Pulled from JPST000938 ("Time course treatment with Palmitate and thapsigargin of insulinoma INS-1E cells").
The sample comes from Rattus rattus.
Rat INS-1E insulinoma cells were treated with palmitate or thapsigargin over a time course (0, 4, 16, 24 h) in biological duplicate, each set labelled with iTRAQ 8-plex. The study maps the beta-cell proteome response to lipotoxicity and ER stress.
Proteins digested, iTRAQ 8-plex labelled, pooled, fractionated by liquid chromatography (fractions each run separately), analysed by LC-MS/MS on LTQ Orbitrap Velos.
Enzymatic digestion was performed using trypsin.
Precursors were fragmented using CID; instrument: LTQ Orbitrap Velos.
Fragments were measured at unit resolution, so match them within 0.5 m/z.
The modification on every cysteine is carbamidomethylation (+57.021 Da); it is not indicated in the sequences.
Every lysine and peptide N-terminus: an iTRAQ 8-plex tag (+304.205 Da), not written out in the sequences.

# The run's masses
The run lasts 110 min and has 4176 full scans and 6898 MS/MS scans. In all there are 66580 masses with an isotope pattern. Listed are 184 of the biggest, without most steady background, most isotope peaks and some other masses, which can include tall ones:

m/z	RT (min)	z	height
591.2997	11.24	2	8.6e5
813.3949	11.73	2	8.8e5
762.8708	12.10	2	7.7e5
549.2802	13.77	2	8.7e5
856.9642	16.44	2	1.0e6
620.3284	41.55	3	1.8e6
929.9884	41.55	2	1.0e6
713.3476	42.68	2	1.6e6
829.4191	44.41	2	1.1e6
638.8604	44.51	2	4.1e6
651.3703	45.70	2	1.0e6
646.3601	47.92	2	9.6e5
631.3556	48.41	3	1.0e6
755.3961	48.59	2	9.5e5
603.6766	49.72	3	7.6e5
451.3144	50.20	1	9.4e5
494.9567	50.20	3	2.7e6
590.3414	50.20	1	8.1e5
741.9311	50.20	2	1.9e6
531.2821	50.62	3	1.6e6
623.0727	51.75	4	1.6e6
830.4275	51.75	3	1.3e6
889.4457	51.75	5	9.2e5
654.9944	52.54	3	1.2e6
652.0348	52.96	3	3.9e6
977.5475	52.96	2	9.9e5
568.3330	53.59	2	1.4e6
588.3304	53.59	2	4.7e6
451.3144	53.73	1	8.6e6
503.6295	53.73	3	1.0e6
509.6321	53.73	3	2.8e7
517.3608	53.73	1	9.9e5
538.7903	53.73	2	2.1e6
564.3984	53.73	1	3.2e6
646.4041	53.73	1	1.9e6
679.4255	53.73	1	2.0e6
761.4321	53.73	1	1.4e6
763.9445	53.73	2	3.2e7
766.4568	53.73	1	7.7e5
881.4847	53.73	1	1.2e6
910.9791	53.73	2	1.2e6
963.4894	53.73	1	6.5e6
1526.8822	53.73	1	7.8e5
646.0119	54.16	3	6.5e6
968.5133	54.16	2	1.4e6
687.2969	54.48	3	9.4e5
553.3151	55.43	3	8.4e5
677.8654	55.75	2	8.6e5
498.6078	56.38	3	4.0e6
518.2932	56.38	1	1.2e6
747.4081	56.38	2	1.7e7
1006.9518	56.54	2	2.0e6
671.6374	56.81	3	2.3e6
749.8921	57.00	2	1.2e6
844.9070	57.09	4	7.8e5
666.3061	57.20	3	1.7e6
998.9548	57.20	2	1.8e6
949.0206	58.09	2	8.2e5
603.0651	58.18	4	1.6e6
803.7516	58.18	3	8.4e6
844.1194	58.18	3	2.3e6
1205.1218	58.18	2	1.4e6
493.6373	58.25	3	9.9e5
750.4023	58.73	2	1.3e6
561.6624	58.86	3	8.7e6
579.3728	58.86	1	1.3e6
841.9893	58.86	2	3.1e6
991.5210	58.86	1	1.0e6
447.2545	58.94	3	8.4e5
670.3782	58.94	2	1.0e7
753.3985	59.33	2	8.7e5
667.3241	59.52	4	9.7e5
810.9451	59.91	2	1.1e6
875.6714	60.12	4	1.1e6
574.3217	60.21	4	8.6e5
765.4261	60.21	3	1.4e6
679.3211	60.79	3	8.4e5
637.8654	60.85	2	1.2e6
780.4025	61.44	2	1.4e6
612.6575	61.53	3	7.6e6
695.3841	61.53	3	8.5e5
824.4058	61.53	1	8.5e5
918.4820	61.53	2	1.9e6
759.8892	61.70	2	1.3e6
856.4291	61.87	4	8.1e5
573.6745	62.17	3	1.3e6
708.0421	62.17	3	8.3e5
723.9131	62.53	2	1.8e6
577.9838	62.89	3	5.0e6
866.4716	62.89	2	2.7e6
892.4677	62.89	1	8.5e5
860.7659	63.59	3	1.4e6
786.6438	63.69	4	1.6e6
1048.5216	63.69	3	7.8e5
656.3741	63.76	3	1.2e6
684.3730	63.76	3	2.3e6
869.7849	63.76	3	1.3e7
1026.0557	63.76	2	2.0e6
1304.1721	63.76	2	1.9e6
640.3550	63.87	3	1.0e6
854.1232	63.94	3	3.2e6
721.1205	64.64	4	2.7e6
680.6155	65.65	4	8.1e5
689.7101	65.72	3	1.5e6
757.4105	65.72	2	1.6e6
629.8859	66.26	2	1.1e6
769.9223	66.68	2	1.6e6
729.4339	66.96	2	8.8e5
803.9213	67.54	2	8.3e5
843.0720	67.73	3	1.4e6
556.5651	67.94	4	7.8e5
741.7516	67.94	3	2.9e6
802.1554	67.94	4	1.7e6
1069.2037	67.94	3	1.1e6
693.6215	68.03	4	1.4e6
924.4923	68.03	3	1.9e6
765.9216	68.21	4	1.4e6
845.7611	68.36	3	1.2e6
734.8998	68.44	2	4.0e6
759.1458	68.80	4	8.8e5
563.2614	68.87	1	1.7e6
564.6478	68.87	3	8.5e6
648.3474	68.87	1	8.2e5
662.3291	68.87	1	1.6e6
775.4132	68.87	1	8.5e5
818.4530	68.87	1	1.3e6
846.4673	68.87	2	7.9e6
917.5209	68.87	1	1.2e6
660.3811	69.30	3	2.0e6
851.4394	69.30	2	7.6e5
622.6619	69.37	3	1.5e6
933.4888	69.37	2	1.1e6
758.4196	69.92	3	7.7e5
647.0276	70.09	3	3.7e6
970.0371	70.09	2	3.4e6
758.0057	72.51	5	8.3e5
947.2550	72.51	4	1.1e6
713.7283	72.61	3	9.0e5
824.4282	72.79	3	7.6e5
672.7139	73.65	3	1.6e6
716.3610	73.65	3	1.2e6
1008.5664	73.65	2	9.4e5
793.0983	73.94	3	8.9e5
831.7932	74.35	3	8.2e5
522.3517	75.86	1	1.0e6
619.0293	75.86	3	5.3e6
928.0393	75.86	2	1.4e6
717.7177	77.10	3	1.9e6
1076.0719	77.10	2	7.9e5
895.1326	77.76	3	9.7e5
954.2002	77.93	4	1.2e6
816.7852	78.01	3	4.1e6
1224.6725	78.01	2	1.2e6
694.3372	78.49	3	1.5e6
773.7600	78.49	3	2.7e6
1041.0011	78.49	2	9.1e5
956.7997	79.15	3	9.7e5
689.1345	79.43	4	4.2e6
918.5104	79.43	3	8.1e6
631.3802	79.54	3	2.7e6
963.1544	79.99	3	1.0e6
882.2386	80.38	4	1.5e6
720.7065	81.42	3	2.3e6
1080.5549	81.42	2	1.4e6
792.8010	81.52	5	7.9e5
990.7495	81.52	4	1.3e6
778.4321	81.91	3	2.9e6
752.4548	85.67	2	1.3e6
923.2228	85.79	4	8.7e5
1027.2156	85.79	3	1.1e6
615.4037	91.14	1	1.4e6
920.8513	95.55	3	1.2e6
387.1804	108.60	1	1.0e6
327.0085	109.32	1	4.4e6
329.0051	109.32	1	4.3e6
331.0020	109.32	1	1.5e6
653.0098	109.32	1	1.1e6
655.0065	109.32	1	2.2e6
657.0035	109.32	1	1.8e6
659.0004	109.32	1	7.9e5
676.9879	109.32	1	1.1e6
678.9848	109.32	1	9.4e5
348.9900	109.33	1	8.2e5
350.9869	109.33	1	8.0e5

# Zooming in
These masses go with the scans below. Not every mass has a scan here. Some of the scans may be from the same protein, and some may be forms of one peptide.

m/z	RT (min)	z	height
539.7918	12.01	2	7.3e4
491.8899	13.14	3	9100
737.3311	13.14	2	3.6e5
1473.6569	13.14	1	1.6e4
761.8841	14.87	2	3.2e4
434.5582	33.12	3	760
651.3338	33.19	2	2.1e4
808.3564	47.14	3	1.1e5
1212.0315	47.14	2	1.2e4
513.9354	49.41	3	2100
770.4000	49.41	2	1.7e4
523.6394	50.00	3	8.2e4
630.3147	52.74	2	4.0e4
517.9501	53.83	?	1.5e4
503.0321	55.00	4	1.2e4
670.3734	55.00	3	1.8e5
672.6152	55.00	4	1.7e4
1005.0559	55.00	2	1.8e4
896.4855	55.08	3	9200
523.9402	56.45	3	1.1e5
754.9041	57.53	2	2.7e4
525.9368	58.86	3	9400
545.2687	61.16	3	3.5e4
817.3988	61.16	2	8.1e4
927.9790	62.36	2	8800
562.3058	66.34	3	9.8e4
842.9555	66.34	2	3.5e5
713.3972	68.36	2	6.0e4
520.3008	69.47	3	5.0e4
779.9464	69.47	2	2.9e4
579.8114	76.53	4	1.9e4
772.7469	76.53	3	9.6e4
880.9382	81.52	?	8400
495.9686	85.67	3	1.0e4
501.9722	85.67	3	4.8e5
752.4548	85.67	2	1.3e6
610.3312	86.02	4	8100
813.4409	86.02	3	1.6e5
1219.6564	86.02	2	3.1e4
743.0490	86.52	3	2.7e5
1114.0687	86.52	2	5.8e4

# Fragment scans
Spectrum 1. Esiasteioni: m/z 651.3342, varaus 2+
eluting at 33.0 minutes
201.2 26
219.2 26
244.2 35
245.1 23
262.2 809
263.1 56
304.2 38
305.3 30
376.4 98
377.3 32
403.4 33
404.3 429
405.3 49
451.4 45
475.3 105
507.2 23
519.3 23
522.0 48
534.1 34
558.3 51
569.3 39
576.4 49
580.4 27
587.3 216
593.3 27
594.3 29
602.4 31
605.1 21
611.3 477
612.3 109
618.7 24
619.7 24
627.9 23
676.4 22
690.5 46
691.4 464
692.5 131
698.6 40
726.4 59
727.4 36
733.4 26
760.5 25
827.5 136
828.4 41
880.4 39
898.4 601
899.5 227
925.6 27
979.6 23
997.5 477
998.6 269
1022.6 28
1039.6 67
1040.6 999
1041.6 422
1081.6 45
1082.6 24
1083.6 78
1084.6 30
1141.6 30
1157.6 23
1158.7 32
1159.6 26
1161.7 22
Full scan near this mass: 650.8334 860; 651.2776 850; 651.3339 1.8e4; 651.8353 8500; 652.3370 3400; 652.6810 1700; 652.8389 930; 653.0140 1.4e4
Possible peptides: {"VATDSFDSR": "very strong, 99%"}
Protein: WD repeat and FYVE domain-containing protein 3 (Wdfy3, A0A8I6A7K7, Rattus norvegicus)
Assignments:
1040.6: b(7)+
262.2: y(2)+
898.4: y(8)+
611.3: y(5)+
691.4: b(4)+
404.3: b(1)+
1041.6: b(7)+ M+1
899.5: y(8)+ M+1
827.5: y(7)+
692.5: b(4)+ M+1
612.3: y(5)+ M+1
475.3: b(2)+
376.4: a(1)+
726.4: y(6)+
576.4: b(3)+
405.3: b(1)+ M+1
828.4: y(7)+ M+1
880.4: y(8)-H2O+
727.4: y(6)+ M+1
244.2: y(2)-H2O+
594.3: y(5)-NH3+
1022.6: b(7)-H2O+
593.3: y(5)-H2O+
925.6: b(6)+
760.5: b(5)-H2O+
507.2: y(4)-NH3+

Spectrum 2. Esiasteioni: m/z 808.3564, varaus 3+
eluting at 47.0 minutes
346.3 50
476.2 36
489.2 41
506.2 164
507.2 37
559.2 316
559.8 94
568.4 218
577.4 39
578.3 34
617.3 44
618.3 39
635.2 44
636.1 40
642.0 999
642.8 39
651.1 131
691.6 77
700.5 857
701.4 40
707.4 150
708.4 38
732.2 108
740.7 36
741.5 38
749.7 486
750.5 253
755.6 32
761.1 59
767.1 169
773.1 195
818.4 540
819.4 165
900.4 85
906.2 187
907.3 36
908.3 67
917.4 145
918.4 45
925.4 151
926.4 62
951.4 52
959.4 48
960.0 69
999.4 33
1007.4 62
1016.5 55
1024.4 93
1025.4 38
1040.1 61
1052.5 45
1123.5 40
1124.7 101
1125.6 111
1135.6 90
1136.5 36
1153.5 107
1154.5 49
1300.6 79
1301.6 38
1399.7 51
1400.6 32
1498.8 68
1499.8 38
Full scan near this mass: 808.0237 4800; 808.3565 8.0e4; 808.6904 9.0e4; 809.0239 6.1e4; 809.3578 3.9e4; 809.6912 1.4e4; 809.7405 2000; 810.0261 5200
Possible peptides: {"SSDEPMTTYVVCNECGNR": "strong, 90%"}
Protein: Transcription elongation factor A protein 2 (Tcea2, Q63799, Rattus norvegicus)
Assignments:
506.2: y(4)+
732.2: y(6)-NH3+
1153.5: b(8)+
1124.7: b(17)++
1024.4: a(7)+
1135.6: b(8)-H2O+
1016.5: y(17)++
951.4: b(6)+
346.3: y(3)+
1154.5: b(8)+ M+1
959.4: b(14)++
1052.5: b(7)+
635.2: y(5)+
617.3: y(5)-H2O+
489.2: y(4)-NH3+
507.2: y(4)+ M+1
1136.5: b(8)-H2O+ M+1

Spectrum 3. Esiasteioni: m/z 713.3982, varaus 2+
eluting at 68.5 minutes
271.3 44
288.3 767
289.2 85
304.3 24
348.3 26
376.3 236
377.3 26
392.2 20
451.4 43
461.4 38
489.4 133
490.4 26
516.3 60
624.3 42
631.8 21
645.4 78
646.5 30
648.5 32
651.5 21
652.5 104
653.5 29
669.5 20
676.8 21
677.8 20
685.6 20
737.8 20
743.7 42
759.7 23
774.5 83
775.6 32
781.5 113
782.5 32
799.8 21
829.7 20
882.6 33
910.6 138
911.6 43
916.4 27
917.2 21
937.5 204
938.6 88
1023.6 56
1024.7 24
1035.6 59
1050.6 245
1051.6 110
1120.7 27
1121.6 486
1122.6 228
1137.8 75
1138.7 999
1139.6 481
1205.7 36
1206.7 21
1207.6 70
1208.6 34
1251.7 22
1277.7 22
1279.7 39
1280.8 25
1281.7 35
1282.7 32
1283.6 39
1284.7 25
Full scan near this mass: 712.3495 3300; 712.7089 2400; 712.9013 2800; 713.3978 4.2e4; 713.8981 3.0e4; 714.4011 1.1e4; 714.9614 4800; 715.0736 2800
Possible peptides: {"ALYEELDLR": "very strong, 99%"}
Protein: Farnesyl pyrophosphate synthase (Fdps, P05369, Rattus norvegicus)
Assignments:
1138.7: b(7)+
288.3: y(2)+
1121.6: b(7)-NH3+
1139.6: b(7)+ M+1
1050.6: y(8)+
376.3: b(1)+
1122.6: b(7)-NH3+ M+1
937.5: y(7)+
910.6: b(5)+
489.4: b(2)+
781.5: b(4)+
1051.6: y(8)+ M+1
652.5: b(3)+
938.6: y(7)+ M+1
774.5: y(6)+
645.4: y(5)+
516.3: y(4)+
1023.6: b(6)+
271.3: y(2)-NH3+
911.6: b(5)+ M+1
461.4: a(2)+
882.6: a(5)+
775.6: y(6)+ M+1
782.5: b(4)+ M+1
646.5: y(5)+ M+1
653.5: b(3)+ M+1
1120.7: b(7)-H2O+
490.4: b(2)+ M+1
348.3: a(1)+
377.3: b(1)+ M+1
1024.7: b(6)+ M+1
1251.7: b(8)+

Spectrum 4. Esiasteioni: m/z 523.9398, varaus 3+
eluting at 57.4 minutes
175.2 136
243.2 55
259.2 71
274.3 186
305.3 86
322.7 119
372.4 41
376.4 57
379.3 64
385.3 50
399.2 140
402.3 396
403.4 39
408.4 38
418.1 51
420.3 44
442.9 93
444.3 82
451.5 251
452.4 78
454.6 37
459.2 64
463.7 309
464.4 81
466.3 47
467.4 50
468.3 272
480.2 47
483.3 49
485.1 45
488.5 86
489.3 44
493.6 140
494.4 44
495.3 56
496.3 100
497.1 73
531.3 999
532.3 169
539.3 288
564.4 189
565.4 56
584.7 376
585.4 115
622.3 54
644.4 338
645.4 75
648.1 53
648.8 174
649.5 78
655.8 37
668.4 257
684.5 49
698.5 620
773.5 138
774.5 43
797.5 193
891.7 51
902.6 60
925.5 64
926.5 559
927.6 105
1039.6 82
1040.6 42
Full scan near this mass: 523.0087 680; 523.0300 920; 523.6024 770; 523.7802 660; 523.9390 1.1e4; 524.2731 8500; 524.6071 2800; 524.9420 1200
Possible peptides: {"YAEEELEQVR": "very strong, 99%"}
Protein: Stromal interaction molecule 1 (Stim1, P84903, Rattus norvegicus)
Assignments:
531.3: y(4)+
698.5: b(9)++
926.5: b(5)+
402.3: y(3)+
584.7: b(7)++
644.4: y(5)+
463.7: b(5)++
539.3: b(2)+
468.3: b(1)+
668.4: b(3)+
797.5: b(4)+
274.3: y(2)+
648.8: b(8)++
532.3: y(4)+ M+1
399.2: b(4)++
773.5: y(6)+
175.2: y(1)+
322.7: y(5)++
927.6: b(5)+ M+1
442.9: y(7)-H2O++
1039.6: b(6)+
645.4: y(5)+ M+1
902.6: y(7)+
385.3: y(3)-NH3+
774.5: y(6)+ M+1
1040.6: b(6)+ M+1
403.4: y(3)+ M+1

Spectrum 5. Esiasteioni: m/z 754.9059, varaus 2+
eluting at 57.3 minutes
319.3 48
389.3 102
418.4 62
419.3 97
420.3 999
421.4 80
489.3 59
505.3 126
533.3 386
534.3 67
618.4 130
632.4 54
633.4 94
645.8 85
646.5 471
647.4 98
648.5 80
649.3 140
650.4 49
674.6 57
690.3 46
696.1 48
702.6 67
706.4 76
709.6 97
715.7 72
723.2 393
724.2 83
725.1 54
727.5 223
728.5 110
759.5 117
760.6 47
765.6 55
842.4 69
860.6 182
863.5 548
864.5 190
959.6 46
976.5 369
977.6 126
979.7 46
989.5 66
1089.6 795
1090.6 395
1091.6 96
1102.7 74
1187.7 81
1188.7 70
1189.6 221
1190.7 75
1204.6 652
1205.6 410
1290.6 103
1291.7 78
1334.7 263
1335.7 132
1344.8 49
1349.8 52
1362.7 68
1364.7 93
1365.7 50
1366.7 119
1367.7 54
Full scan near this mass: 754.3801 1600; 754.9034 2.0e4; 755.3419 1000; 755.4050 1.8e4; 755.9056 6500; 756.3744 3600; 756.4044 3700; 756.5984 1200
Possible peptides: {"DLLLTCAQDR": "very strong, 99%"}
Protein: Echinoderm microtubule-associated protein-like 4 (Eml4, A0A0G2K2Z0, Rattus norvegicus)
Assignments:
420.3: b(1)+
1089.6: y(9)+
863.5: y(7)+
646.5: b(3)+
1090.6: y(9)+ M+1
533.3: b(2)+
976.5: y(8)+
1334.7: b(9)+
864.5: y(7)+ M+1
860.6: b(5)+
649.3: y(5)+
1335.7: b(9)+ M+1
618.4: a(3)+
977.6: y(8)+ M+1
505.3: a(2)+
759.5: b(4)+
647.4: b(3)+ M+1
421.4: b(1)+ M+1
842.4: b(5)-H2O+
534.3: b(2)+ M+1
418.4: y(3)+
489.3: y(4)+
632.4: y(5)-NH3+
650.4: y(5)+ M+1
760.6: b(4)+ M+1
959.6: y(8)-NH3+

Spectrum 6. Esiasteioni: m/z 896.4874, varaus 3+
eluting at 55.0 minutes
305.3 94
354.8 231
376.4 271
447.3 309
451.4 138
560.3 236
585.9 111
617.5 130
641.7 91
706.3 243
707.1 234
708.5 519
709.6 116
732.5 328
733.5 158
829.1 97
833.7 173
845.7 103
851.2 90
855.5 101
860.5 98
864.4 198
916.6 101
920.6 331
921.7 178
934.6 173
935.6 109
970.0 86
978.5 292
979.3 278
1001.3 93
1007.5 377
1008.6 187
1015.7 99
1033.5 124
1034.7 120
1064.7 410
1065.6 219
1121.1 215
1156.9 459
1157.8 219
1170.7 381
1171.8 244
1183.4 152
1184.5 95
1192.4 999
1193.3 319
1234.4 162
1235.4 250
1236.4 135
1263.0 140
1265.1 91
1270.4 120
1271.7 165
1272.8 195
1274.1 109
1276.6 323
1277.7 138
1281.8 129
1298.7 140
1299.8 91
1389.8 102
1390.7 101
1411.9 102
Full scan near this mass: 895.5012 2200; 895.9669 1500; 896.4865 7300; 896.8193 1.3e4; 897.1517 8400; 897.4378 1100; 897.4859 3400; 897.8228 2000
Possible peptides: {"AAIGDTTVQDIQYSPDTRK": "very strong, 99%"}
Protein: Phenazine biosynthesis-like domain-containing protein (Pbld, Q68G31, Rattus norvegicus)
Assignments:
708.5: y(3)+
1156.9: y(18)++
1064.7: y(16)++
1170.7: y(7)+
1007.5: y(6)+
920.6: y(5)+
732.5: b(5)+
1276.6: b(10)+
447.3: b(2)+
978.5: y(14)++
376.4: b(1)+
1171.8: y(7)+ M+1
706.3: y(9)++
560.3: b(3)+
354.8: y(3)++
1121.1: y(17)++
1008.6: y(6)+ M+1
921.7: y(5)+ M+1
934.6: b(7)+
833.7: b(6)+
733.5: b(5)+ M+1
1298.7: y(8)+
1277.7: b(10)+ M+1
451.4: y(1)+
617.5: b(4)+
1281.8: y(8)-NH3+
1033.5: b(8)+
709.6: y(3)+ M+1
935.6: b(7)+ M+1
1411.9: y(9)+
1389.8: b(11)+
1390.7: b(11)+ M+1
916.6: b(7)-H2O+
1299.8: y(8)+ M+1

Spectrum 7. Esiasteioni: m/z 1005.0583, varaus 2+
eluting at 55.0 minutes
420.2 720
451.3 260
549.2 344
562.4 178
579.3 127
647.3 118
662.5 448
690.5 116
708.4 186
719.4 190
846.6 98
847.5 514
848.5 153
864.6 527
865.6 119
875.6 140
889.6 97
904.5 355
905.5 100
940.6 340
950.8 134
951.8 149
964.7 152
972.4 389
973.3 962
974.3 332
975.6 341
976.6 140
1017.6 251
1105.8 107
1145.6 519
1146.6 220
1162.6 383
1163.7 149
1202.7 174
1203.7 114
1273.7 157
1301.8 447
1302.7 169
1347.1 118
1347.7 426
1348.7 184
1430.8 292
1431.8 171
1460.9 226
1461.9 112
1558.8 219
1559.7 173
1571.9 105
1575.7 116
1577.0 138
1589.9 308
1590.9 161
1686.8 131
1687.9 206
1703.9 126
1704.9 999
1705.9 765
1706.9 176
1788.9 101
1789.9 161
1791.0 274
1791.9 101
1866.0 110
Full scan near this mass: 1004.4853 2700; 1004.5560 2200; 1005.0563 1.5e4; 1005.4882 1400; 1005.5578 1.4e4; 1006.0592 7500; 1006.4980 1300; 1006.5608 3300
Possible peptides: {"DELGQGLQGVEQK": "very strong, 99%"}
Protein: Cytoskeleton-associated protein 4 (Ckap4, D3ZH41, Rattus norvegicus)
Assignments:
420.2: b(1)+
864.6: y(5)+
1145.6: b(8)+
847.5: b(5)+
662.5: b(3)+
1301.8: b(10)+
1347.7: y(10)+
1162.6: y(8)+
904.5: b(6)+
549.2: b(2)+
975.6: y(6)-NH3+
1589.9: y(12)+
1430.8: b(11)+
451.3: y(1)+
1017.6: b(7)+
1460.9: y(11)+
1146.6: b(8)+ M+1
1558.8: b(12)+
719.4: b(4)+
708.4: y(3)+
1348.7: y(10)+ M+1
562.4: y(2)-NH3+
1202.7: b(9)+
1559.7: b(12)+ M+1
1431.8: b(11)+ M+1
1302.7: b(10)+ M+1
1590.9: y(12)+ M+1
1273.7: y(9)-NH3+ or a(10)+
848.5: b(5)+ M+1
1163.7: y(8)+ M+1
976.6: y(6)-NH3+ M+1
579.3: y(2)+
865.6: y(5)+ M+1
690.5: y(3)-H2O+
1203.7: b(9)+ M+1
1461.9: y(11)+ M+1
1105.8: y(7)+
1571.9: y(12)-H2O+
905.5: b(6)+ M+1

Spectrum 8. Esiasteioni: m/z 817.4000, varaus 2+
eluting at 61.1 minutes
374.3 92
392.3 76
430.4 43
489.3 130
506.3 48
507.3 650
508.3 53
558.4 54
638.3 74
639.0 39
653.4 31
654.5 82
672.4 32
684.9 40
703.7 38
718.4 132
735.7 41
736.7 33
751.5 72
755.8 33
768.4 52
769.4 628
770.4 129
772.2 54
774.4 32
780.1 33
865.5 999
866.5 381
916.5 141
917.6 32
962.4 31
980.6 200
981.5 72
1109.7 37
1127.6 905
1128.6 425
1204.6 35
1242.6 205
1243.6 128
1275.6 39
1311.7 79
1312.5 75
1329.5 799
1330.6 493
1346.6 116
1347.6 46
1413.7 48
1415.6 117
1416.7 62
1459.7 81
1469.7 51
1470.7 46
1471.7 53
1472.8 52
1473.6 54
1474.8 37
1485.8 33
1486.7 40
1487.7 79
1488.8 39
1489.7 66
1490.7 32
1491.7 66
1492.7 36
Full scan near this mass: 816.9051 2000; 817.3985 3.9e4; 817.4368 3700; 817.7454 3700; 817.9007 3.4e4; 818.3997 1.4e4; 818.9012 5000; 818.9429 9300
Possible peptides: {"SDFDFCQAAIR": "very strong, 99%"}
Protein: Threonine synthase-like 1 (Thnsl1, E9PTK4, Rattus norvegicus)
Assignments:
865.5: y(7)+
1127.6: y(9)+
1329.5: b(9)-NH3+
507.3: b(2)+
769.4: b(4)+
1330.6: b(9)-NH3+ M+1
1128.6: y(9)+ M+1
866.5: y(7)+ M+1
1242.6: y(10)+
980.6: y(8)+
916.5: b(5)+
718.4: y(6)+
489.3: b(2)-H2O+
770.4: b(4)+ M+1
1243.6: y(10)+ M+1
1346.6: b(9)+
654.5: b(3)+
1459.7: b(10)+
392.3: b(1)+
981.5: y(8)+ M+1
751.5: b(4)-H2O+
558.4: y(5)+
508.3: b(2)+ M+1
1347.6: b(9)+ M+1
430.4: y(4)+
1275.6: b(8)+
1204.6: b(7)+
917.6: b(5)+ M+1
962.4: y(8)-H2O+

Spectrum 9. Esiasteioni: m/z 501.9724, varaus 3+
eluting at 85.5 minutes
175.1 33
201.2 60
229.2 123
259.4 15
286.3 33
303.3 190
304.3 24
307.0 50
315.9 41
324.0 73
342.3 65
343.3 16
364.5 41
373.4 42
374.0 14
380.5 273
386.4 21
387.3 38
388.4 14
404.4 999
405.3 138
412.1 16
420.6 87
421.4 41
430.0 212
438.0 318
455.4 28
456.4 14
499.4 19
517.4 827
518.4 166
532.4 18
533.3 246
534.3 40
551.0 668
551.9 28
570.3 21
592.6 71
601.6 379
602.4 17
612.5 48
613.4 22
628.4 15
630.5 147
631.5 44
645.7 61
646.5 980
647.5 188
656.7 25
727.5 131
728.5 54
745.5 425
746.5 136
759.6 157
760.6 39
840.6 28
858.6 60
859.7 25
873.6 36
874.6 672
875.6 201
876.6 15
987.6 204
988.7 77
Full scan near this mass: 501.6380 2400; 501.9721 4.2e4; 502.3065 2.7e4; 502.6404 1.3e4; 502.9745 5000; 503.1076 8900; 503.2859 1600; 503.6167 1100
Possible peptides: {"DLLIDILTQR": "very strong, 99%"}
Protein: Annexin A10 (Anxa10, A0ABK0L9T9, Rattus norvegicus)
Assignments:
404.4: y(3)+
646.5: b(3)+
517.4: y(4)+
874.6: b(5)+
551.0: b(7)++
745.5: y(6)+
601.6: b(8)++
438.0: b(5)++
380.5: b(4)++
533.3: b(2)+
430.0: y(7)++
987.6: b(6)+
875.6: b(5)+ M+1
303.3: y(2)+
647.5: b(3)+ M+1
518.4: y(4)+ M+1
759.6: b(4)+
630.5: y(5)+
405.3: y(3)+ M+1
746.5: y(6)+ M+1
727.5: y(6)-H2O+
988.7: b(6)+ M+1
592.6: b(8)-H2O++
858.6: y(7)+
612.5: y(5)-H2O+
631.5: y(5)+ M+1
373.4: y(6)++
315.9: y(5)++
534.3: b(2)+ M+1
760.6: b(4)+ M+1
387.3: y(3)-NH3+
175.1: y(1)+
286.3: y(2)-NH3+
840.6: y(7)-H2O+
859.7: y(7)+ M+1
386.4: y(3)-H2O+
388.4: y(3)-NH3+ M+1

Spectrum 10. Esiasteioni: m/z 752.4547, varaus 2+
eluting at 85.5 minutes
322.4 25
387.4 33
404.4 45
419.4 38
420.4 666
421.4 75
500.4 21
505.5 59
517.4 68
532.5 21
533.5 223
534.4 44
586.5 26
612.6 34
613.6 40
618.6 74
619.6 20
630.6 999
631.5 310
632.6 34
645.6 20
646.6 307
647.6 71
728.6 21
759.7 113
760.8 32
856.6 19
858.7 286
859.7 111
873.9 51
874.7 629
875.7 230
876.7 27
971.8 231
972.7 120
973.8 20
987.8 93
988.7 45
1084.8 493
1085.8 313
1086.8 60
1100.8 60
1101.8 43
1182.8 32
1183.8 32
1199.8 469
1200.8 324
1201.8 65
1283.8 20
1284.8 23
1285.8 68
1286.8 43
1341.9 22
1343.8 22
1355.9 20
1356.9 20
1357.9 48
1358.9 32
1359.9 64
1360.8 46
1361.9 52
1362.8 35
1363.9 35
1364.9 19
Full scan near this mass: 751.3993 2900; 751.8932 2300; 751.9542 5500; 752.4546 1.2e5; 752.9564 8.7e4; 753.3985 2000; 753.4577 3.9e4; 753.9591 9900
The same neutral mass as scan 9, in a different charge state and at about the same time. Shared peaks include that scan's b(3)+, b(4)+, b(5)+, b(6)+, y(3)+, y(4)+, y(5)+ and y(7)+.
Possible peptides: {"DLLIDILTQR": "very strong, 99%"}
Protein: Annexin A10 (Anxa10, A0ABK0L9T9, Rattus norvegicus)
Assignments:
630.6: y(5)+
420.4: b(1)+
874.7: b(5)+
1084.8: y(9)+
1085.8: y(9)+ M+1
631.5: y(5)+ M+1
646.6: b(3)+
858.7: y(7)+
971.8: y(8)+
875.7: b(5)+ M+1
533.5: b(2)+
972.7: y(8)+ M+1
759.7: b(4)+
859.7: y(7)+ M+1
987.8: b(6)+
421.4: b(1)+ M+1
618.6: a(3)+
647.6: b(3)+ M+1
517.4: y(4)+
1100.8: b(7)+
505.5: a(2)+
404.4: y(3)+
988.7: b(6)+ M+1
534.4: b(2)+ M+1
1101.8: b(7)+ M+1
613.6: y(5)-NH3+
612.6: y(5)-H2O+
387.4: y(3)-NH3+
760.8: b(4)+ M+1
1183.8: b(8)-H2O+
728.6: y(6)-NH3+
500.4: y(4)-NH3+
856.6: b(5)-H2O+

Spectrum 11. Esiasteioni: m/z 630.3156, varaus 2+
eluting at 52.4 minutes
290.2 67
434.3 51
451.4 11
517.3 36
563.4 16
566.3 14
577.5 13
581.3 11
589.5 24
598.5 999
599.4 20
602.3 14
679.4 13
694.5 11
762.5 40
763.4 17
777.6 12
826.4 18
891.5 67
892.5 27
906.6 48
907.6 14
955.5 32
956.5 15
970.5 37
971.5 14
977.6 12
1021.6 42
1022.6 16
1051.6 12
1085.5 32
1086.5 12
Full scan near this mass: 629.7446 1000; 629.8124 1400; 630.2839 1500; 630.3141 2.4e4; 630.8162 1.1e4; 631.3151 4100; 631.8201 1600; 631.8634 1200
Possible peptides: {"EM[Oxidation]LFEDR": "strong, 90%"}
Protein: Round spermatid basic protein 1-like (Rsbn1l, A0A8I6AD71, Rattus norvegicus)
Assignments:
290.2: y(2)+
434.3: b(1)+
970.5: b(5)+
1085.5: b(6)+
971.5: b(5)+ M+1
1086.5: b(6)+ M+1

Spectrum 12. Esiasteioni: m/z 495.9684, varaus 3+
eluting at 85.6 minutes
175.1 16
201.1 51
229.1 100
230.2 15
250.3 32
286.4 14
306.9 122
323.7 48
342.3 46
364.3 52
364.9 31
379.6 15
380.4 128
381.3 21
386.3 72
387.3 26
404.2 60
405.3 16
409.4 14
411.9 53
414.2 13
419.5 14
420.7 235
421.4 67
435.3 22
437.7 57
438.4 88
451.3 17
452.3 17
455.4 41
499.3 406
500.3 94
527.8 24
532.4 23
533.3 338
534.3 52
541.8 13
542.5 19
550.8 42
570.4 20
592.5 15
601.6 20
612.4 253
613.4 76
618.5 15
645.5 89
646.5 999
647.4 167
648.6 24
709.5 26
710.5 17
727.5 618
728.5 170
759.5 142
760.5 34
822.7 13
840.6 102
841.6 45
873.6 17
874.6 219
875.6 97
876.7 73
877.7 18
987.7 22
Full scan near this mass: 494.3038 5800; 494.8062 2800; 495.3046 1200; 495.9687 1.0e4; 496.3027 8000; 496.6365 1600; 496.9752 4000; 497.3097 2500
Relative to scan 10, this peptide measures about 18.01 Da lighter. The peaks in common include that scan's b(2)+, b(3)+, b(4)+, b(5)+ and b(6)+. Shifted by that mass: scan 10's y(3)+ to 386.3, y(4)+ to 499.3, y(5)+ to 612.4, y(7)+ to 840.6.
Possible peptides: {"DLLIDILT[Dehydrated]QR": "moderate, 70%"}
Protein: Annexin A10 (Anxa10, A0ABK0L9T9, Rattus norvegicus), if the peptide is right
Assignments:
646.5: b(3)+
727.5: y(6)+
499.3: y(4)+
533.3: b(2)+
612.4: y(5)+
420.7: y(7)++
874.6: b(5)+
728.5: y(6)+ M+1
647.4: b(3)+ M+1
759.5: b(4)+
380.4: b(4)++
306.9: y(5)++
840.6: y(7)+
875.6: b(5)+ M+1
500.3: y(4)+ M+1
613.4: y(5)+ M+1
386.3: y(3)+
411.9: y(7)-H2O++
534.3: b(2)+ M+1
364.3: y(6)++
841.6: y(7)+ M+1
550.8: b(7)++
760.5: b(4)+ M+1
250.3: y(4)++
387.3: y(3)+ M+1
987.7: b(6)+

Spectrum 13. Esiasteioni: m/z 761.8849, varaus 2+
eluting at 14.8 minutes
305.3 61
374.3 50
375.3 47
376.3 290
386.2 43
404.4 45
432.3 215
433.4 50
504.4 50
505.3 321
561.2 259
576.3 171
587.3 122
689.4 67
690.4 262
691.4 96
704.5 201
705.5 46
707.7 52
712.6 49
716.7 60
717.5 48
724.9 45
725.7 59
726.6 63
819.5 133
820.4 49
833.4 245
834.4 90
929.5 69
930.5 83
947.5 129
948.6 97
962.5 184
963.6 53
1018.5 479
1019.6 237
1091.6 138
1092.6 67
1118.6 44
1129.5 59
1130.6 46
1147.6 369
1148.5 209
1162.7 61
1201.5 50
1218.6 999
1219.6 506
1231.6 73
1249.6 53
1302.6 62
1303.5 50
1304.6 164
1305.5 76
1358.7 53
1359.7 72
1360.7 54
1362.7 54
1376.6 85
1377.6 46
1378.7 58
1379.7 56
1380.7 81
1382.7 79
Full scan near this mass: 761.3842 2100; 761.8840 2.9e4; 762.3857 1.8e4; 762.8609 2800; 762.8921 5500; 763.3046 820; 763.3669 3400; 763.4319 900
Possible peptides: {"AEAQEEEASVR": "very strong, 99%"}
Protein: WD repeat domain 46 (Wdr46, A0A8J8XQ12, Rattus norvegicus)
Assignments:
1018.5: y(9)+
1147.6: y(10)+
505.3: b(2)+
376.3: b(1)+
690.4: y(6)+
561.2: y(5)+
833.4: b(5)+
1019.6: y(9)+ M+1
432.3: y(4)+
1148.5: y(10)+ M+1
704.5: b(4)+
962.5: b(6)+
576.3: b(3)+
1091.6: b(7)+
819.5: y(7)+
947.5: y(8)+
948.6: y(8)+ M+1
691.4: y(6)+ M+1
834.4: b(5)+ M+1
930.5: y(8)-NH3+
1231.6: b(9)-H2O+
929.5: y(8)-H2O+
1092.6: b(7)+ M+1
1162.7: b(8)+
1129.5: y(10)-H2O+
1249.6: b(9)+
963.6: b(6)+ M+1
433.4: y(4)+ M+1
820.4: y(7)+ M+1
705.5: b(4)+ M+1

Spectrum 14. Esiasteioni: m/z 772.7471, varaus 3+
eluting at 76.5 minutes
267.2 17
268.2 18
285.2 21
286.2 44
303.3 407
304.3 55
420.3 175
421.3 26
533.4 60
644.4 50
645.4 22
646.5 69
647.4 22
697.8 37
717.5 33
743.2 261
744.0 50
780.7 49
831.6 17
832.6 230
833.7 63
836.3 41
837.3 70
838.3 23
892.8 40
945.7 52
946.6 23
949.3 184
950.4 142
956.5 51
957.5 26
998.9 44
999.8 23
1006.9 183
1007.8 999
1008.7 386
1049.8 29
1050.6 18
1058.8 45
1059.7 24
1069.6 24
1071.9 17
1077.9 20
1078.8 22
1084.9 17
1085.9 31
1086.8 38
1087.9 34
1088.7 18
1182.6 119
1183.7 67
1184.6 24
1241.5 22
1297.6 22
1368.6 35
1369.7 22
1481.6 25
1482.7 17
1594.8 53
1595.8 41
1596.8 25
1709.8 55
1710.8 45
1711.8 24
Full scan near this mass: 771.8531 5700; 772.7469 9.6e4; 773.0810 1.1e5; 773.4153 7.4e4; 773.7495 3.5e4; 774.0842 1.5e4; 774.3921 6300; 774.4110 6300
Possible peptides: {"DLLADLIGCQRLPEDQR": "very strong, 99%"}
Protein: Serine/threonine-protein kinase PRP4 homolog (Prp4k, Q5RKH1, Rattus norvegicus)
Assignments:
1007.8: b(15)++
303.3: y(2)+
743.2: y(12)++
832.6: b(5)+
949.3: y(16)++
420.3: b(1)+
837.3: b(12)++
646.5: b(3)+
833.7: b(5)+ M+1
533.4: b(2)+
945.7: b(6)+
644.4: y(5)+
780.7: b(11)++
1058.8: b(7)+
286.2: y(2)-NH3+
836.3: y(14)++
717.5: b(4)+
421.3: b(1)+ M+1
1059.7: b(7)+ M+1
946.6: b(6)+ M+1
645.4: y(5)+ M+1
647.4: b(3)+ M+1
285.2: y(2)-H2O+

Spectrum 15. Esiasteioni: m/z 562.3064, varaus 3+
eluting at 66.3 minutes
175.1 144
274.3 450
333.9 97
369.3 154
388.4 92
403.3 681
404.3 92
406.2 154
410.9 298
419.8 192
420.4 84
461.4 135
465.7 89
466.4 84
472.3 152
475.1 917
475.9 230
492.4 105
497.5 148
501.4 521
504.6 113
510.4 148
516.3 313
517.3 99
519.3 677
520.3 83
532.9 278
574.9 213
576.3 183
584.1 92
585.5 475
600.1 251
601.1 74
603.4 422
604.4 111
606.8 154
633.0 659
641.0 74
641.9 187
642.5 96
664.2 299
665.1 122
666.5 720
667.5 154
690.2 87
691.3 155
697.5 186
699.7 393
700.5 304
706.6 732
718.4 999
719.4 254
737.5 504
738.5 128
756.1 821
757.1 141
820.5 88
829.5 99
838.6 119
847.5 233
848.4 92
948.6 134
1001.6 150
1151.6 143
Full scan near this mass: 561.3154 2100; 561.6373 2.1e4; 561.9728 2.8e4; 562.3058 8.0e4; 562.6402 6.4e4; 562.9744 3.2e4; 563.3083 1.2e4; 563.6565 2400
Possible peptides: {"TLFATEDSLEVR": "very strong, 99%"}
Protein: Unconventional myosin-Ic (Myo1c, Q63355, Rattus norvegicus)
Assignments:
718.4: y(6)+
475.1: y(8)++
756.1: b(11)++
706.6: b(10)++
666.5: b(3)+
403.3: y(3)+
519.3: b(2)+
633.0: b(9)-H2O++
501.4: b(2)-H2O+ or y(9)-H2O++
737.5: b(4)+
585.5: b(8)++
274.3: y(2)+
603.4: y(5)+
516.3: y(4)+
532.9: b(7)-H2O++
719.4: y(6)+ M+1
847.5: y(7)+
641.9: b(9)++
697.5: b(10)-H2O++
667.5: b(3)+ M+1
406.2: b(1)+
1001.6: y(9)-H2O+
510.4: y(9)++
175.1: y(1)+
948.6: y(8)+
738.5: b(4)+ M+1
838.6: b(5)+
604.4: y(5)+ M+1
517.3: y(4)+ M+1
584.1: y(10)++
848.4: y(7)+ M+1
404.3: y(3)+ M+1
820.5: b(5)-H2O+
520.3: b(2)+ M+1

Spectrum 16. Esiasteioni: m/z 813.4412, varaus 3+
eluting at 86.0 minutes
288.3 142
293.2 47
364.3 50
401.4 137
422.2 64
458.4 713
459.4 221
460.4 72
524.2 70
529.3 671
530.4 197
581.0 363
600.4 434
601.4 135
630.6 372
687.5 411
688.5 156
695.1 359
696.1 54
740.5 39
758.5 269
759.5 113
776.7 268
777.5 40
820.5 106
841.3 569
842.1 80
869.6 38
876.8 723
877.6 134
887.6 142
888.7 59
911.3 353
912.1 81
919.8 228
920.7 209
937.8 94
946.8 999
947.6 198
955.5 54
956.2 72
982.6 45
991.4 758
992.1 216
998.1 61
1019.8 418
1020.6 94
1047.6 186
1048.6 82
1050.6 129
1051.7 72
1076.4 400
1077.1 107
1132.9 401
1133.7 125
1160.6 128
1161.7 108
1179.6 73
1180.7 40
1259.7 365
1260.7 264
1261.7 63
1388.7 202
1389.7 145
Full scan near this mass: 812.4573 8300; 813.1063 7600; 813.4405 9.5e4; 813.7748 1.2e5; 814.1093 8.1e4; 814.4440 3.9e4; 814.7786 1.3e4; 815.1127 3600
Possible peptides: {"LEGSEVQLVEYEASAAGLIR": "very strong, 99%"}
Protein: Dipeptidyl peptidase 3 (Dpp3, O55096, Rattus norvegicus)
Assignments:
946.8: y(18)++
991.4: b(16)++
876.8: b(13)++
458.4: y(4)+
529.3: y(5)+
841.3: b(12)++
600.4: y(6)+
1019.8: b(17)++
687.5: y(7)+
1132.9: b(19)++
1076.4: b(18)++
630.6: b(9)++
1259.7: b(9)+
581.0: b(8)++
695.1: b(10)++
911.3: b(14)-H2O++
758.5: y(8)+
776.7: b(11)++
1260.7: b(9)+ M+1
919.8: b(14)++
459.4: y(4)+ M+1
1388.7: b(10)+
530.4: y(5)+ M+1
1047.6: b(7)+
688.5: y(7)+ M+1
1389.7: b(10)+ M+1
288.3: y(2)+
887.6: y(9)+
401.4: y(3)+
601.4: y(6)+ M+1
1050.6: y(10)+
1160.6: b(8)+
759.5: y(8)+ M+1
1161.7: b(8)+ M+1
820.5: b(5)+
1048.6: b(7)+ M+1
1179.6: y(11)+
1051.7: y(10)+ M+1
888.7: y(9)+ M+1
955.5: b(15)++
1180.7: y(11)+ M+1
740.5: y(8)-H2O+
869.6: y(9)-H2O+

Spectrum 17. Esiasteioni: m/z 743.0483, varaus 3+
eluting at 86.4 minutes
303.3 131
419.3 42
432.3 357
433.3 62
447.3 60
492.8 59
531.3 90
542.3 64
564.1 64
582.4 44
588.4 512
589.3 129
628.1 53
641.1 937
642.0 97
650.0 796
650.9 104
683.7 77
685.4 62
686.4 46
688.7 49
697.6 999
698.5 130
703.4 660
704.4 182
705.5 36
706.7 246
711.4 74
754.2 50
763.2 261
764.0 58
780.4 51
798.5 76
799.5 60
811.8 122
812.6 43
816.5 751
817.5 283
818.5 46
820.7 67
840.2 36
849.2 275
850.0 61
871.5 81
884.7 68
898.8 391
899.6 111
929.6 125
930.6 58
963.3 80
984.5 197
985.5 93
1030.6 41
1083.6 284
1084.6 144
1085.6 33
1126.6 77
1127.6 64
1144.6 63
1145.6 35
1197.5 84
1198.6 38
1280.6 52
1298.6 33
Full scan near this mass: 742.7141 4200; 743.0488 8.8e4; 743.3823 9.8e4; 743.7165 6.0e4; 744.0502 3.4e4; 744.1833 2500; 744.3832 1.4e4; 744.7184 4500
Possible peptides: {"NYECLVNTLLDGVEQR": "very strong, 99%"}
Protein: Proteasome activator complex subunit 4 (Psme4, A0A0G2KAX0, Rattus norvegicus)
Assignments:
697.6: b(9)-H2O++
641.1: b(8)-H2O++
650.0: b(8)++
816.5: y(7)+
703.4: y(6)+
588.4: y(5)+
898.8: b(13)++
432.3: y(3)+
1083.6: b(6)+
817.5: y(7)+ M+1
849.2: b(12)++
763.2: b(10)++
706.7: b(9)++
984.5: b(5)+
704.4: y(6)+ M+1
1084.6: b(6)+ M+1
303.3: y(2)+
589.3: y(5)+ M+1
929.6: y(8)+
811.8: b(11)-H2O++
985.5: b(5)+ M+1
531.3: y(4)+
1197.5: b(7)+
871.5: b(4)+
963.3: b(14)++
1126.6: y(10)-H2O+
798.5: y(7)-H2O+
711.4: b(3)+
820.7: b(11)++
1144.6: y(10)+
433.3: y(3)+ M+1
685.4: y(6)-H2O+
930.6: y(8)+ M+1
582.4: b(2)+
419.3: b(1)+
1030.6: y(9)+
1198.6: b(7)+ M+1
1145.6: y(10)+ M+1
1298.6: b(8)+

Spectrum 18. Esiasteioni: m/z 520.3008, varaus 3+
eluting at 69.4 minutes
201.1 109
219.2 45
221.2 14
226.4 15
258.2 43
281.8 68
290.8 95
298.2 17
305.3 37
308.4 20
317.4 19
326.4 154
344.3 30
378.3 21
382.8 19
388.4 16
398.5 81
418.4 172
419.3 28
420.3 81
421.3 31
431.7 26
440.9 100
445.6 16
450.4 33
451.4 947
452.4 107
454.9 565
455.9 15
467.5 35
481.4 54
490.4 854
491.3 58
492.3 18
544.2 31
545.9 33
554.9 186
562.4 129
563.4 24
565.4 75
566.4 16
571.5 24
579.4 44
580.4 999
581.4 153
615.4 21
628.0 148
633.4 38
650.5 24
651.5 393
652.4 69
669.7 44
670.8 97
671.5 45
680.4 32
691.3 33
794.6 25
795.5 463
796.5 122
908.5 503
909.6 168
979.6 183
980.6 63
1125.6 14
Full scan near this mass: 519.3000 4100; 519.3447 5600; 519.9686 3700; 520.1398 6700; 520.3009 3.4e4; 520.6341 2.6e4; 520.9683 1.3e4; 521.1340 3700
Possible peptides: {"LFDDLAEK": "very strong, 99%"}
Protein: Proteasome activator complex subunit 4 (Psme4, A0A0G2KAX0, Rattus norvegicus)
Assignments:
580.4: y(2)+
451.4: y(1)+
490.4: b(6)++
454.9: b(5)++
908.5: b(5)+
795.5: b(4)+
651.5: y(3)+
554.9: b(7)++
979.6: b(6)+
418.4: b(1)+
909.6: b(5)+ M+1
326.4: y(3)++
581.4: y(2)+ M+1
562.4: y(2)-H2O+ or y(7)-H2O++
796.5: b(4)+ M+1
452.4: y(1)+ M+1
290.8: y(2)++
398.5: b(4)++
565.4: b(2)+
980.6: b(6)+ M+1
481.4: b(6)-H2O++
633.4: y(3)-H2O+
545.9: b(7)-H2O++
680.4: b(3)+
419.3: b(1)+ M+1
571.5: y(7)++
566.4: b(2)+ M+1

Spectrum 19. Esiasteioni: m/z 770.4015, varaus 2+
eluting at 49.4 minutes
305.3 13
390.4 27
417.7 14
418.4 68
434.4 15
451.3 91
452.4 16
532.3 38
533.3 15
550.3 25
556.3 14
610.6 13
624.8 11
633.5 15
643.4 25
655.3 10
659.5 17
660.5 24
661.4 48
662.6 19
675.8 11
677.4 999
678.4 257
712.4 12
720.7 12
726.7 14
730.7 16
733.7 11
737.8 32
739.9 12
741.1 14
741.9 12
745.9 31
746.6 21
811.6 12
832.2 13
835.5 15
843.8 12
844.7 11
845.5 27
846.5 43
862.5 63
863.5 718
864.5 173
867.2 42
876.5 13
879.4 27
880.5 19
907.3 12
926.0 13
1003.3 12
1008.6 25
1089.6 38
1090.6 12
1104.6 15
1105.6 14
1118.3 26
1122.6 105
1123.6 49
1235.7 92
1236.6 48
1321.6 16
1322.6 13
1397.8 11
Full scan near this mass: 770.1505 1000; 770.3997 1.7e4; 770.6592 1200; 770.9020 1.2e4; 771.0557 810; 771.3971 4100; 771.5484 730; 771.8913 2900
Possible peptides: {"INESDPEYLR": "very strong, 99%"}
Protein: Gamma-adducin (Add3, Q62847, Rattus norvegicus)
Assignments:
677.4: y(5)+
863.5: b(5)+
678.4: y(5)+ M+1
864.5: b(5)+ M+1
1122.6: y(9)+
1235.7: b(8)-NH3+
451.3: y(3)+
418.4: b(1)+
862.5: y(7)-NH3+
1123.6: y(9)+ M+1
1236.6: b(8)-NH3+ M+1
661.4: b(3)+
846.5: b(5)-NH3+
532.3: b(2)+
1089.6: b(7)+
845.5: b(5)-H2O+
390.4: a(1)+
879.4: y(7)+
1008.6: y(8)+
643.4: b(3)-H2O+
660.5: y(5)-NH3+
662.6: b(3)+ M+1
880.5: y(7)+ M+1
452.4: y(3)+ M+1
533.3: b(2)+ M+1
1090.6: b(7)+ M+1

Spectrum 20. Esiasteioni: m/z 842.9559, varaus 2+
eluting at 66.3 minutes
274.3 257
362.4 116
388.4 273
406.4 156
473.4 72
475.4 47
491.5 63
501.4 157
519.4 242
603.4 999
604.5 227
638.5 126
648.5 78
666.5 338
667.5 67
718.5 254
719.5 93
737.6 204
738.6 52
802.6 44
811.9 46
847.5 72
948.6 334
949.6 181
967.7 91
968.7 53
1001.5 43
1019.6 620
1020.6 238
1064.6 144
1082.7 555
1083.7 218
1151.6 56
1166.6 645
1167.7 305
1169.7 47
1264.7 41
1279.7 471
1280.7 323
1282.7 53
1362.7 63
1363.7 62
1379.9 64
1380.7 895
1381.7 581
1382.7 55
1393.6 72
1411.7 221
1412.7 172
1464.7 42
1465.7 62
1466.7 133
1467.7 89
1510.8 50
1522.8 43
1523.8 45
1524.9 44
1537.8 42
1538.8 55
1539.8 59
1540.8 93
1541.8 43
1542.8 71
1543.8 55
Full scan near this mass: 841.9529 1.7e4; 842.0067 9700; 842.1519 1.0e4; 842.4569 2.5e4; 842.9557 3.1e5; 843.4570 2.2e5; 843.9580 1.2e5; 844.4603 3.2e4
The same neutral mass as scan 15, in a different charge state and at about the same time. Shared peaks include scan 15's b(2)+, b(3)+, b(4)+, y(2)+, y(5)+, y(6)+, y(7)+ and y(8)+.
Possible peptides: {"TLFATEDSLEVR": "very strong, 99%"}
Protein: Unconventional myosin-Ic (Myo1c, Q63355, Rattus norvegicus)
Assignments:
603.4: y(5)+
1166.6: y(10)+
1019.6: y(9)+
1082.7: b(7)+
1279.7: y(11)+
666.5: b(3)+
948.6: y(8)+
1280.7: y(11)+ M+1
1167.7: y(10)+ M+1
274.3: y(2)+
718.5: y(6)+
519.4: b(2)+
1020.6: y(9)+ M+1
604.5: y(5)+ M+1
1411.7: b(10)+
1083.7: b(7)+ M+1
737.6: b(4)+
1412.7: b(10)+ M+1
501.4: b(2)-H2O+
406.4: b(1)+
1064.6: b(7)-H2O+
638.5: a(3)+
967.7: b(6)+
648.5: b(3)-H2O+
847.5: y(7)+
667.5: b(3)+ M+1
491.5: a(2)+
1151.6: b(8)-H2O+
1282.7: b(9)+
968.7: b(6)+ M+1
738.6: b(4)+ M+1
1510.8: b(11)+
1169.7: b(8)+
1001.5: y(9)-H2O+
1264.7: b(9)-H2O+

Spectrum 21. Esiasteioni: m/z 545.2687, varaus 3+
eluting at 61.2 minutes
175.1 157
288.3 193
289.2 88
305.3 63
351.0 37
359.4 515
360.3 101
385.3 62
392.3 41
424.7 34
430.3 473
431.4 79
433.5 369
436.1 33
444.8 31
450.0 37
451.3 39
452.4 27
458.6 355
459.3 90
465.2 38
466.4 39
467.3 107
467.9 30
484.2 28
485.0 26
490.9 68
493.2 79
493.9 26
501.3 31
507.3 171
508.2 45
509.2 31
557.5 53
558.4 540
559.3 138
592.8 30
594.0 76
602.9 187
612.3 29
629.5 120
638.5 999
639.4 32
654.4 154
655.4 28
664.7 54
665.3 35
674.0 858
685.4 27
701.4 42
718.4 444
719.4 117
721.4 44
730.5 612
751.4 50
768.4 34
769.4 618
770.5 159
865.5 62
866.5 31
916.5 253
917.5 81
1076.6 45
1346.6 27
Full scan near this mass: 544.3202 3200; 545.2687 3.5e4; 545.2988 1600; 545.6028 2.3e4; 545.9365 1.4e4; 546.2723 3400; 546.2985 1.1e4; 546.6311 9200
Same neutral mass as scan 8, at another charge and at about the same time. Shared peaks include that scan's b(3)+, b(4)+, b(5)+, b(9)+, y(4)+, y(5)+, y(6)+ and y(7)+.
Possible peptides: {"SDFDFCQAAIR": "very strong, 99%"}
Protein: Threonine synthase-like 1 (Thnsl1, E9PTK4, Rattus norvegicus)
Assignments:
638.5: b(8)++
674.0: b(9)++
769.4: b(4)+
730.5: b(10)++
558.4: y(5)+
359.4: y(3)+
430.3: y(4)+
718.4: y(6)+
433.5: y(7)++
458.6: b(5)++
916.5: b(5)+
288.3: y(2)+
602.9: b(7)++
507.3: b(2)+
770.5: b(4)+ M+1
175.1: y(1)+
654.4: b(3)+
559.3: y(5)+ M+1
629.5: b(8)-H2O++
719.4: y(6)+ M+1
360.3: y(3)+ M+1
917.5: b(5)+ M+1
431.4: y(4)+ M+1
594.0: b(7)-H2O++
490.9: y(8)++
865.5: y(7)+
751.4: b(4)-H2O+
508.2: b(2)+ M+1
1076.6: b(6)+
721.4: b(10)-H2O++
701.4: y(6)-NH3+
392.3: b(1)+
866.5: y(7)+ M+1
655.4: b(3)+ M+1
1346.6: b(9)+

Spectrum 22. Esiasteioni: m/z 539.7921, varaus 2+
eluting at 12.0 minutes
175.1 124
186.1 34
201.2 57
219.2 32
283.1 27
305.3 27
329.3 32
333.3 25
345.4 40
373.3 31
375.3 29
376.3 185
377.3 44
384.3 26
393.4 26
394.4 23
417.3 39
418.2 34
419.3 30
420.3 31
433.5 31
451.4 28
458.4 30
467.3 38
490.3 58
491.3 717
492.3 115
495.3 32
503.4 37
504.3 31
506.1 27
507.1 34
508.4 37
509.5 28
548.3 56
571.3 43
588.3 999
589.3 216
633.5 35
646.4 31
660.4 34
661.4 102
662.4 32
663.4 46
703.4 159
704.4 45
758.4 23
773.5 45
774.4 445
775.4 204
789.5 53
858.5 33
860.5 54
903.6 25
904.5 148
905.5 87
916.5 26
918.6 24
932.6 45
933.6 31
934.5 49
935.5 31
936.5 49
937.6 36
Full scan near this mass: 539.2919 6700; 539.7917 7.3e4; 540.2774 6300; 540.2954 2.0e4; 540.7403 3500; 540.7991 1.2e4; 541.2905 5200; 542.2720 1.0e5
Possible peptides: {"ADGIQDR": "strong, 95%"}
Protein: Sorting nexin (Snx18, D3ZZ38, Rattus norvegicus)
Assignments:
588.3: y(5)+
491.3: b(2)+
589.3: y(5)+ M+1
376.3: b(1)+
703.4: y(6)+
904.5: b(6)+
175.1: y(1)+
492.3: b(2)+ M+1
661.4: b(4)+
905.5: b(6)+ M+1
548.3: b(3)+
789.5: b(5)+
704.4: y(6)+ M+1
377.3: b(1)+ M+1
571.3: y(5)-NH3+
418.2: y(3)+
662.4: b(4)+ M+1

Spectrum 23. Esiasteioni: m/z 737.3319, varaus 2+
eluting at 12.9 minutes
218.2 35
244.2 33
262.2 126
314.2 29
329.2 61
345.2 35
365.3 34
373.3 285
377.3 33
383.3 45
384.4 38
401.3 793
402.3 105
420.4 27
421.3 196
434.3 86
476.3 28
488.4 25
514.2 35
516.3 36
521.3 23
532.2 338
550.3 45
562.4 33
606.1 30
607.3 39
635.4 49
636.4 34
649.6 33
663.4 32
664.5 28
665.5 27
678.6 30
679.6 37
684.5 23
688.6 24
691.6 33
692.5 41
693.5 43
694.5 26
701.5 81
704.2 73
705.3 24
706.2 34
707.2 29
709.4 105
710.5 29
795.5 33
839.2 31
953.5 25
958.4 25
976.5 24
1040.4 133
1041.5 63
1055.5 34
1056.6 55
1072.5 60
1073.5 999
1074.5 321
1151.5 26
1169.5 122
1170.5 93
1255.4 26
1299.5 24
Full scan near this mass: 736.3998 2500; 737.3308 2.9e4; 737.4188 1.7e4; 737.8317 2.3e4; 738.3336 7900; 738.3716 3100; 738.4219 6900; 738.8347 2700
Possible peptides: {"ESNCYDPER": "very strong, 99%"}
Protein: Clathrin heavy chain 1 (Cltc, P11442, Rattus norvegicus)
Assignments:
1073.5: b(6)+
401.3: y(3)+
1074.5: b(6)+ M+1
1040.4: y(8)+
402.3: y(3)+ M+1
1170.5: b(7)+
434.3: b(1)+
1041.5: y(8)+ M+1
635.4: b(3)+
383.3: y(3)-H2O+
607.3: a(3)+
516.3: y(4)+
1055.5: b(6)-H2O+
795.5: b(4)+
420.4: y(6)++
958.4: b(5)+
953.5: y(7)+
1299.5: b(8)+
521.3: b(2)+

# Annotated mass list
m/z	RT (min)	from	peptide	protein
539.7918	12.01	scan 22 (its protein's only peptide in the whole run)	ADGIQDR	Snx18 (rests on one peptide)
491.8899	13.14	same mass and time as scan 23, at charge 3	ESNCYDPER	Cltc
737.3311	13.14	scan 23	ESNCYDPER	Cltc
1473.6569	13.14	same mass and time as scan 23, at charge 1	ESNCYDPER	Cltc
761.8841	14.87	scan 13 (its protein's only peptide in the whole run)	AEAQEEEASVR	Wdr46 (rests on one peptide)
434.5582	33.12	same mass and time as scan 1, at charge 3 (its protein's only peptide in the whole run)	VATDSFDSR	Wdfy3 (rests on one peptide)
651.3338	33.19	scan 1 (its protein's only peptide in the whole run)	VATDSFDSR	Wdfy3 (rests on one peptide)
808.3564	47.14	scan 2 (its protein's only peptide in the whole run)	SSDEPMTTYVVCNECGNR	Tcea2 (rests on one peptide)
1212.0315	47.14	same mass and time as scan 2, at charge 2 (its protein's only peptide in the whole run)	SSDEPMTTYVVCNECGNR	Tcea2 (rests on one peptide)
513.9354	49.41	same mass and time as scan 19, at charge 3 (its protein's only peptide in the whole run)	INESDPEYLR	Add3 (rests on one peptide)
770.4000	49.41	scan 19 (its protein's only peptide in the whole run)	INESDPEYLR	Add3 (rests on one peptide)
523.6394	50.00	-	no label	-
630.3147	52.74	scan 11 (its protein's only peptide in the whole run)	EM[Oxidation]LFEDR	Rsbn1l (rests on one peptide)
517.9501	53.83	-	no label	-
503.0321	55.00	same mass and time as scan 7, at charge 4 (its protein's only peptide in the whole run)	DELGQGLQGVEQK	Ckap4 (rests on one peptide)
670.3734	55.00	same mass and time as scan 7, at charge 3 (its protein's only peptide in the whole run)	DELGQGLQGVEQK	Ckap4 (rests on one peptide)
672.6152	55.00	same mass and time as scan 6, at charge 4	AAIGDTTVQDIQYSPDTRK	Pbld
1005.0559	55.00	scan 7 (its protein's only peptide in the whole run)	DELGQGLQGVEQK	Ckap4 (rests on one peptide)
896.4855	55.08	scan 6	AAIGDTTVQDIQYSPDTRK	Pbld
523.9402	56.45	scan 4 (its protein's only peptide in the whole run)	YAEEELEQVR	Stim1 (rests on one peptide)
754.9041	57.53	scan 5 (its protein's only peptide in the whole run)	DLLLTCAQDR	Eml4 (rests on one peptide)
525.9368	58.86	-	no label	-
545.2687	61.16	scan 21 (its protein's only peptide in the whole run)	SDFDFCQAAIR	Thnsl1 (rests on one peptide)
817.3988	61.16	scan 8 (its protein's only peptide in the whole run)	SDFDFCQAAIR	Thnsl1 (rests on one peptide)
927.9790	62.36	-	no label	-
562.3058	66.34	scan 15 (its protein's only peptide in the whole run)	TLFATEDSLEVR	Myo1c (rests on one peptide)
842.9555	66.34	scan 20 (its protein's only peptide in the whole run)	TLFATEDSLEVR	Myo1c (rests on one peptide)
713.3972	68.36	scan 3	ALYEELDLR	Fdps
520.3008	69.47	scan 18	LFDDLAEK	Psme4
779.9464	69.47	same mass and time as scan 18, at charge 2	LFDDLAEK	Psme4
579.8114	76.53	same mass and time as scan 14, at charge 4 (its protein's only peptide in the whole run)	DLLADLIGCQRLPEDQR	Prp4k (rests on one peptide)
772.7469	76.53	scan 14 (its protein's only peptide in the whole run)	DLLADLIGCQRLPEDQR	Prp4k (rests on one peptide)
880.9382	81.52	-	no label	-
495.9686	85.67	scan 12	DLLIDILT[Dehydrated]QR (uncertain)	Anxa10, if the peptide is right
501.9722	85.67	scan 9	DLLIDILTQR	Anxa10
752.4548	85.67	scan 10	DLLIDILTQR	Anxa10
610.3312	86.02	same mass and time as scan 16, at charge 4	LEGSEVQLVEYEASAAGLIR	Dpp3
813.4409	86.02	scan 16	LEGSEVQLVEYEASAAGLIR	Dpp3
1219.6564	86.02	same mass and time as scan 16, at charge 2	LEGSEVQLVEYEASAAGLIR	Dpp3
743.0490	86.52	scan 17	NYECLVNTLLDGVEQR	Psme4
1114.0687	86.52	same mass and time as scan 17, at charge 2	NYECLVNTLLDGVEQR	Psme4

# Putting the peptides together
- Scans 17 and 18: 2 peptides of Proteasome activator complex subunit 4 (Psme4, A0A0G2KAX0, Rattus norvegicus). These scans cover residues 1097-1104 and 1164-1179 of its 1865 residues.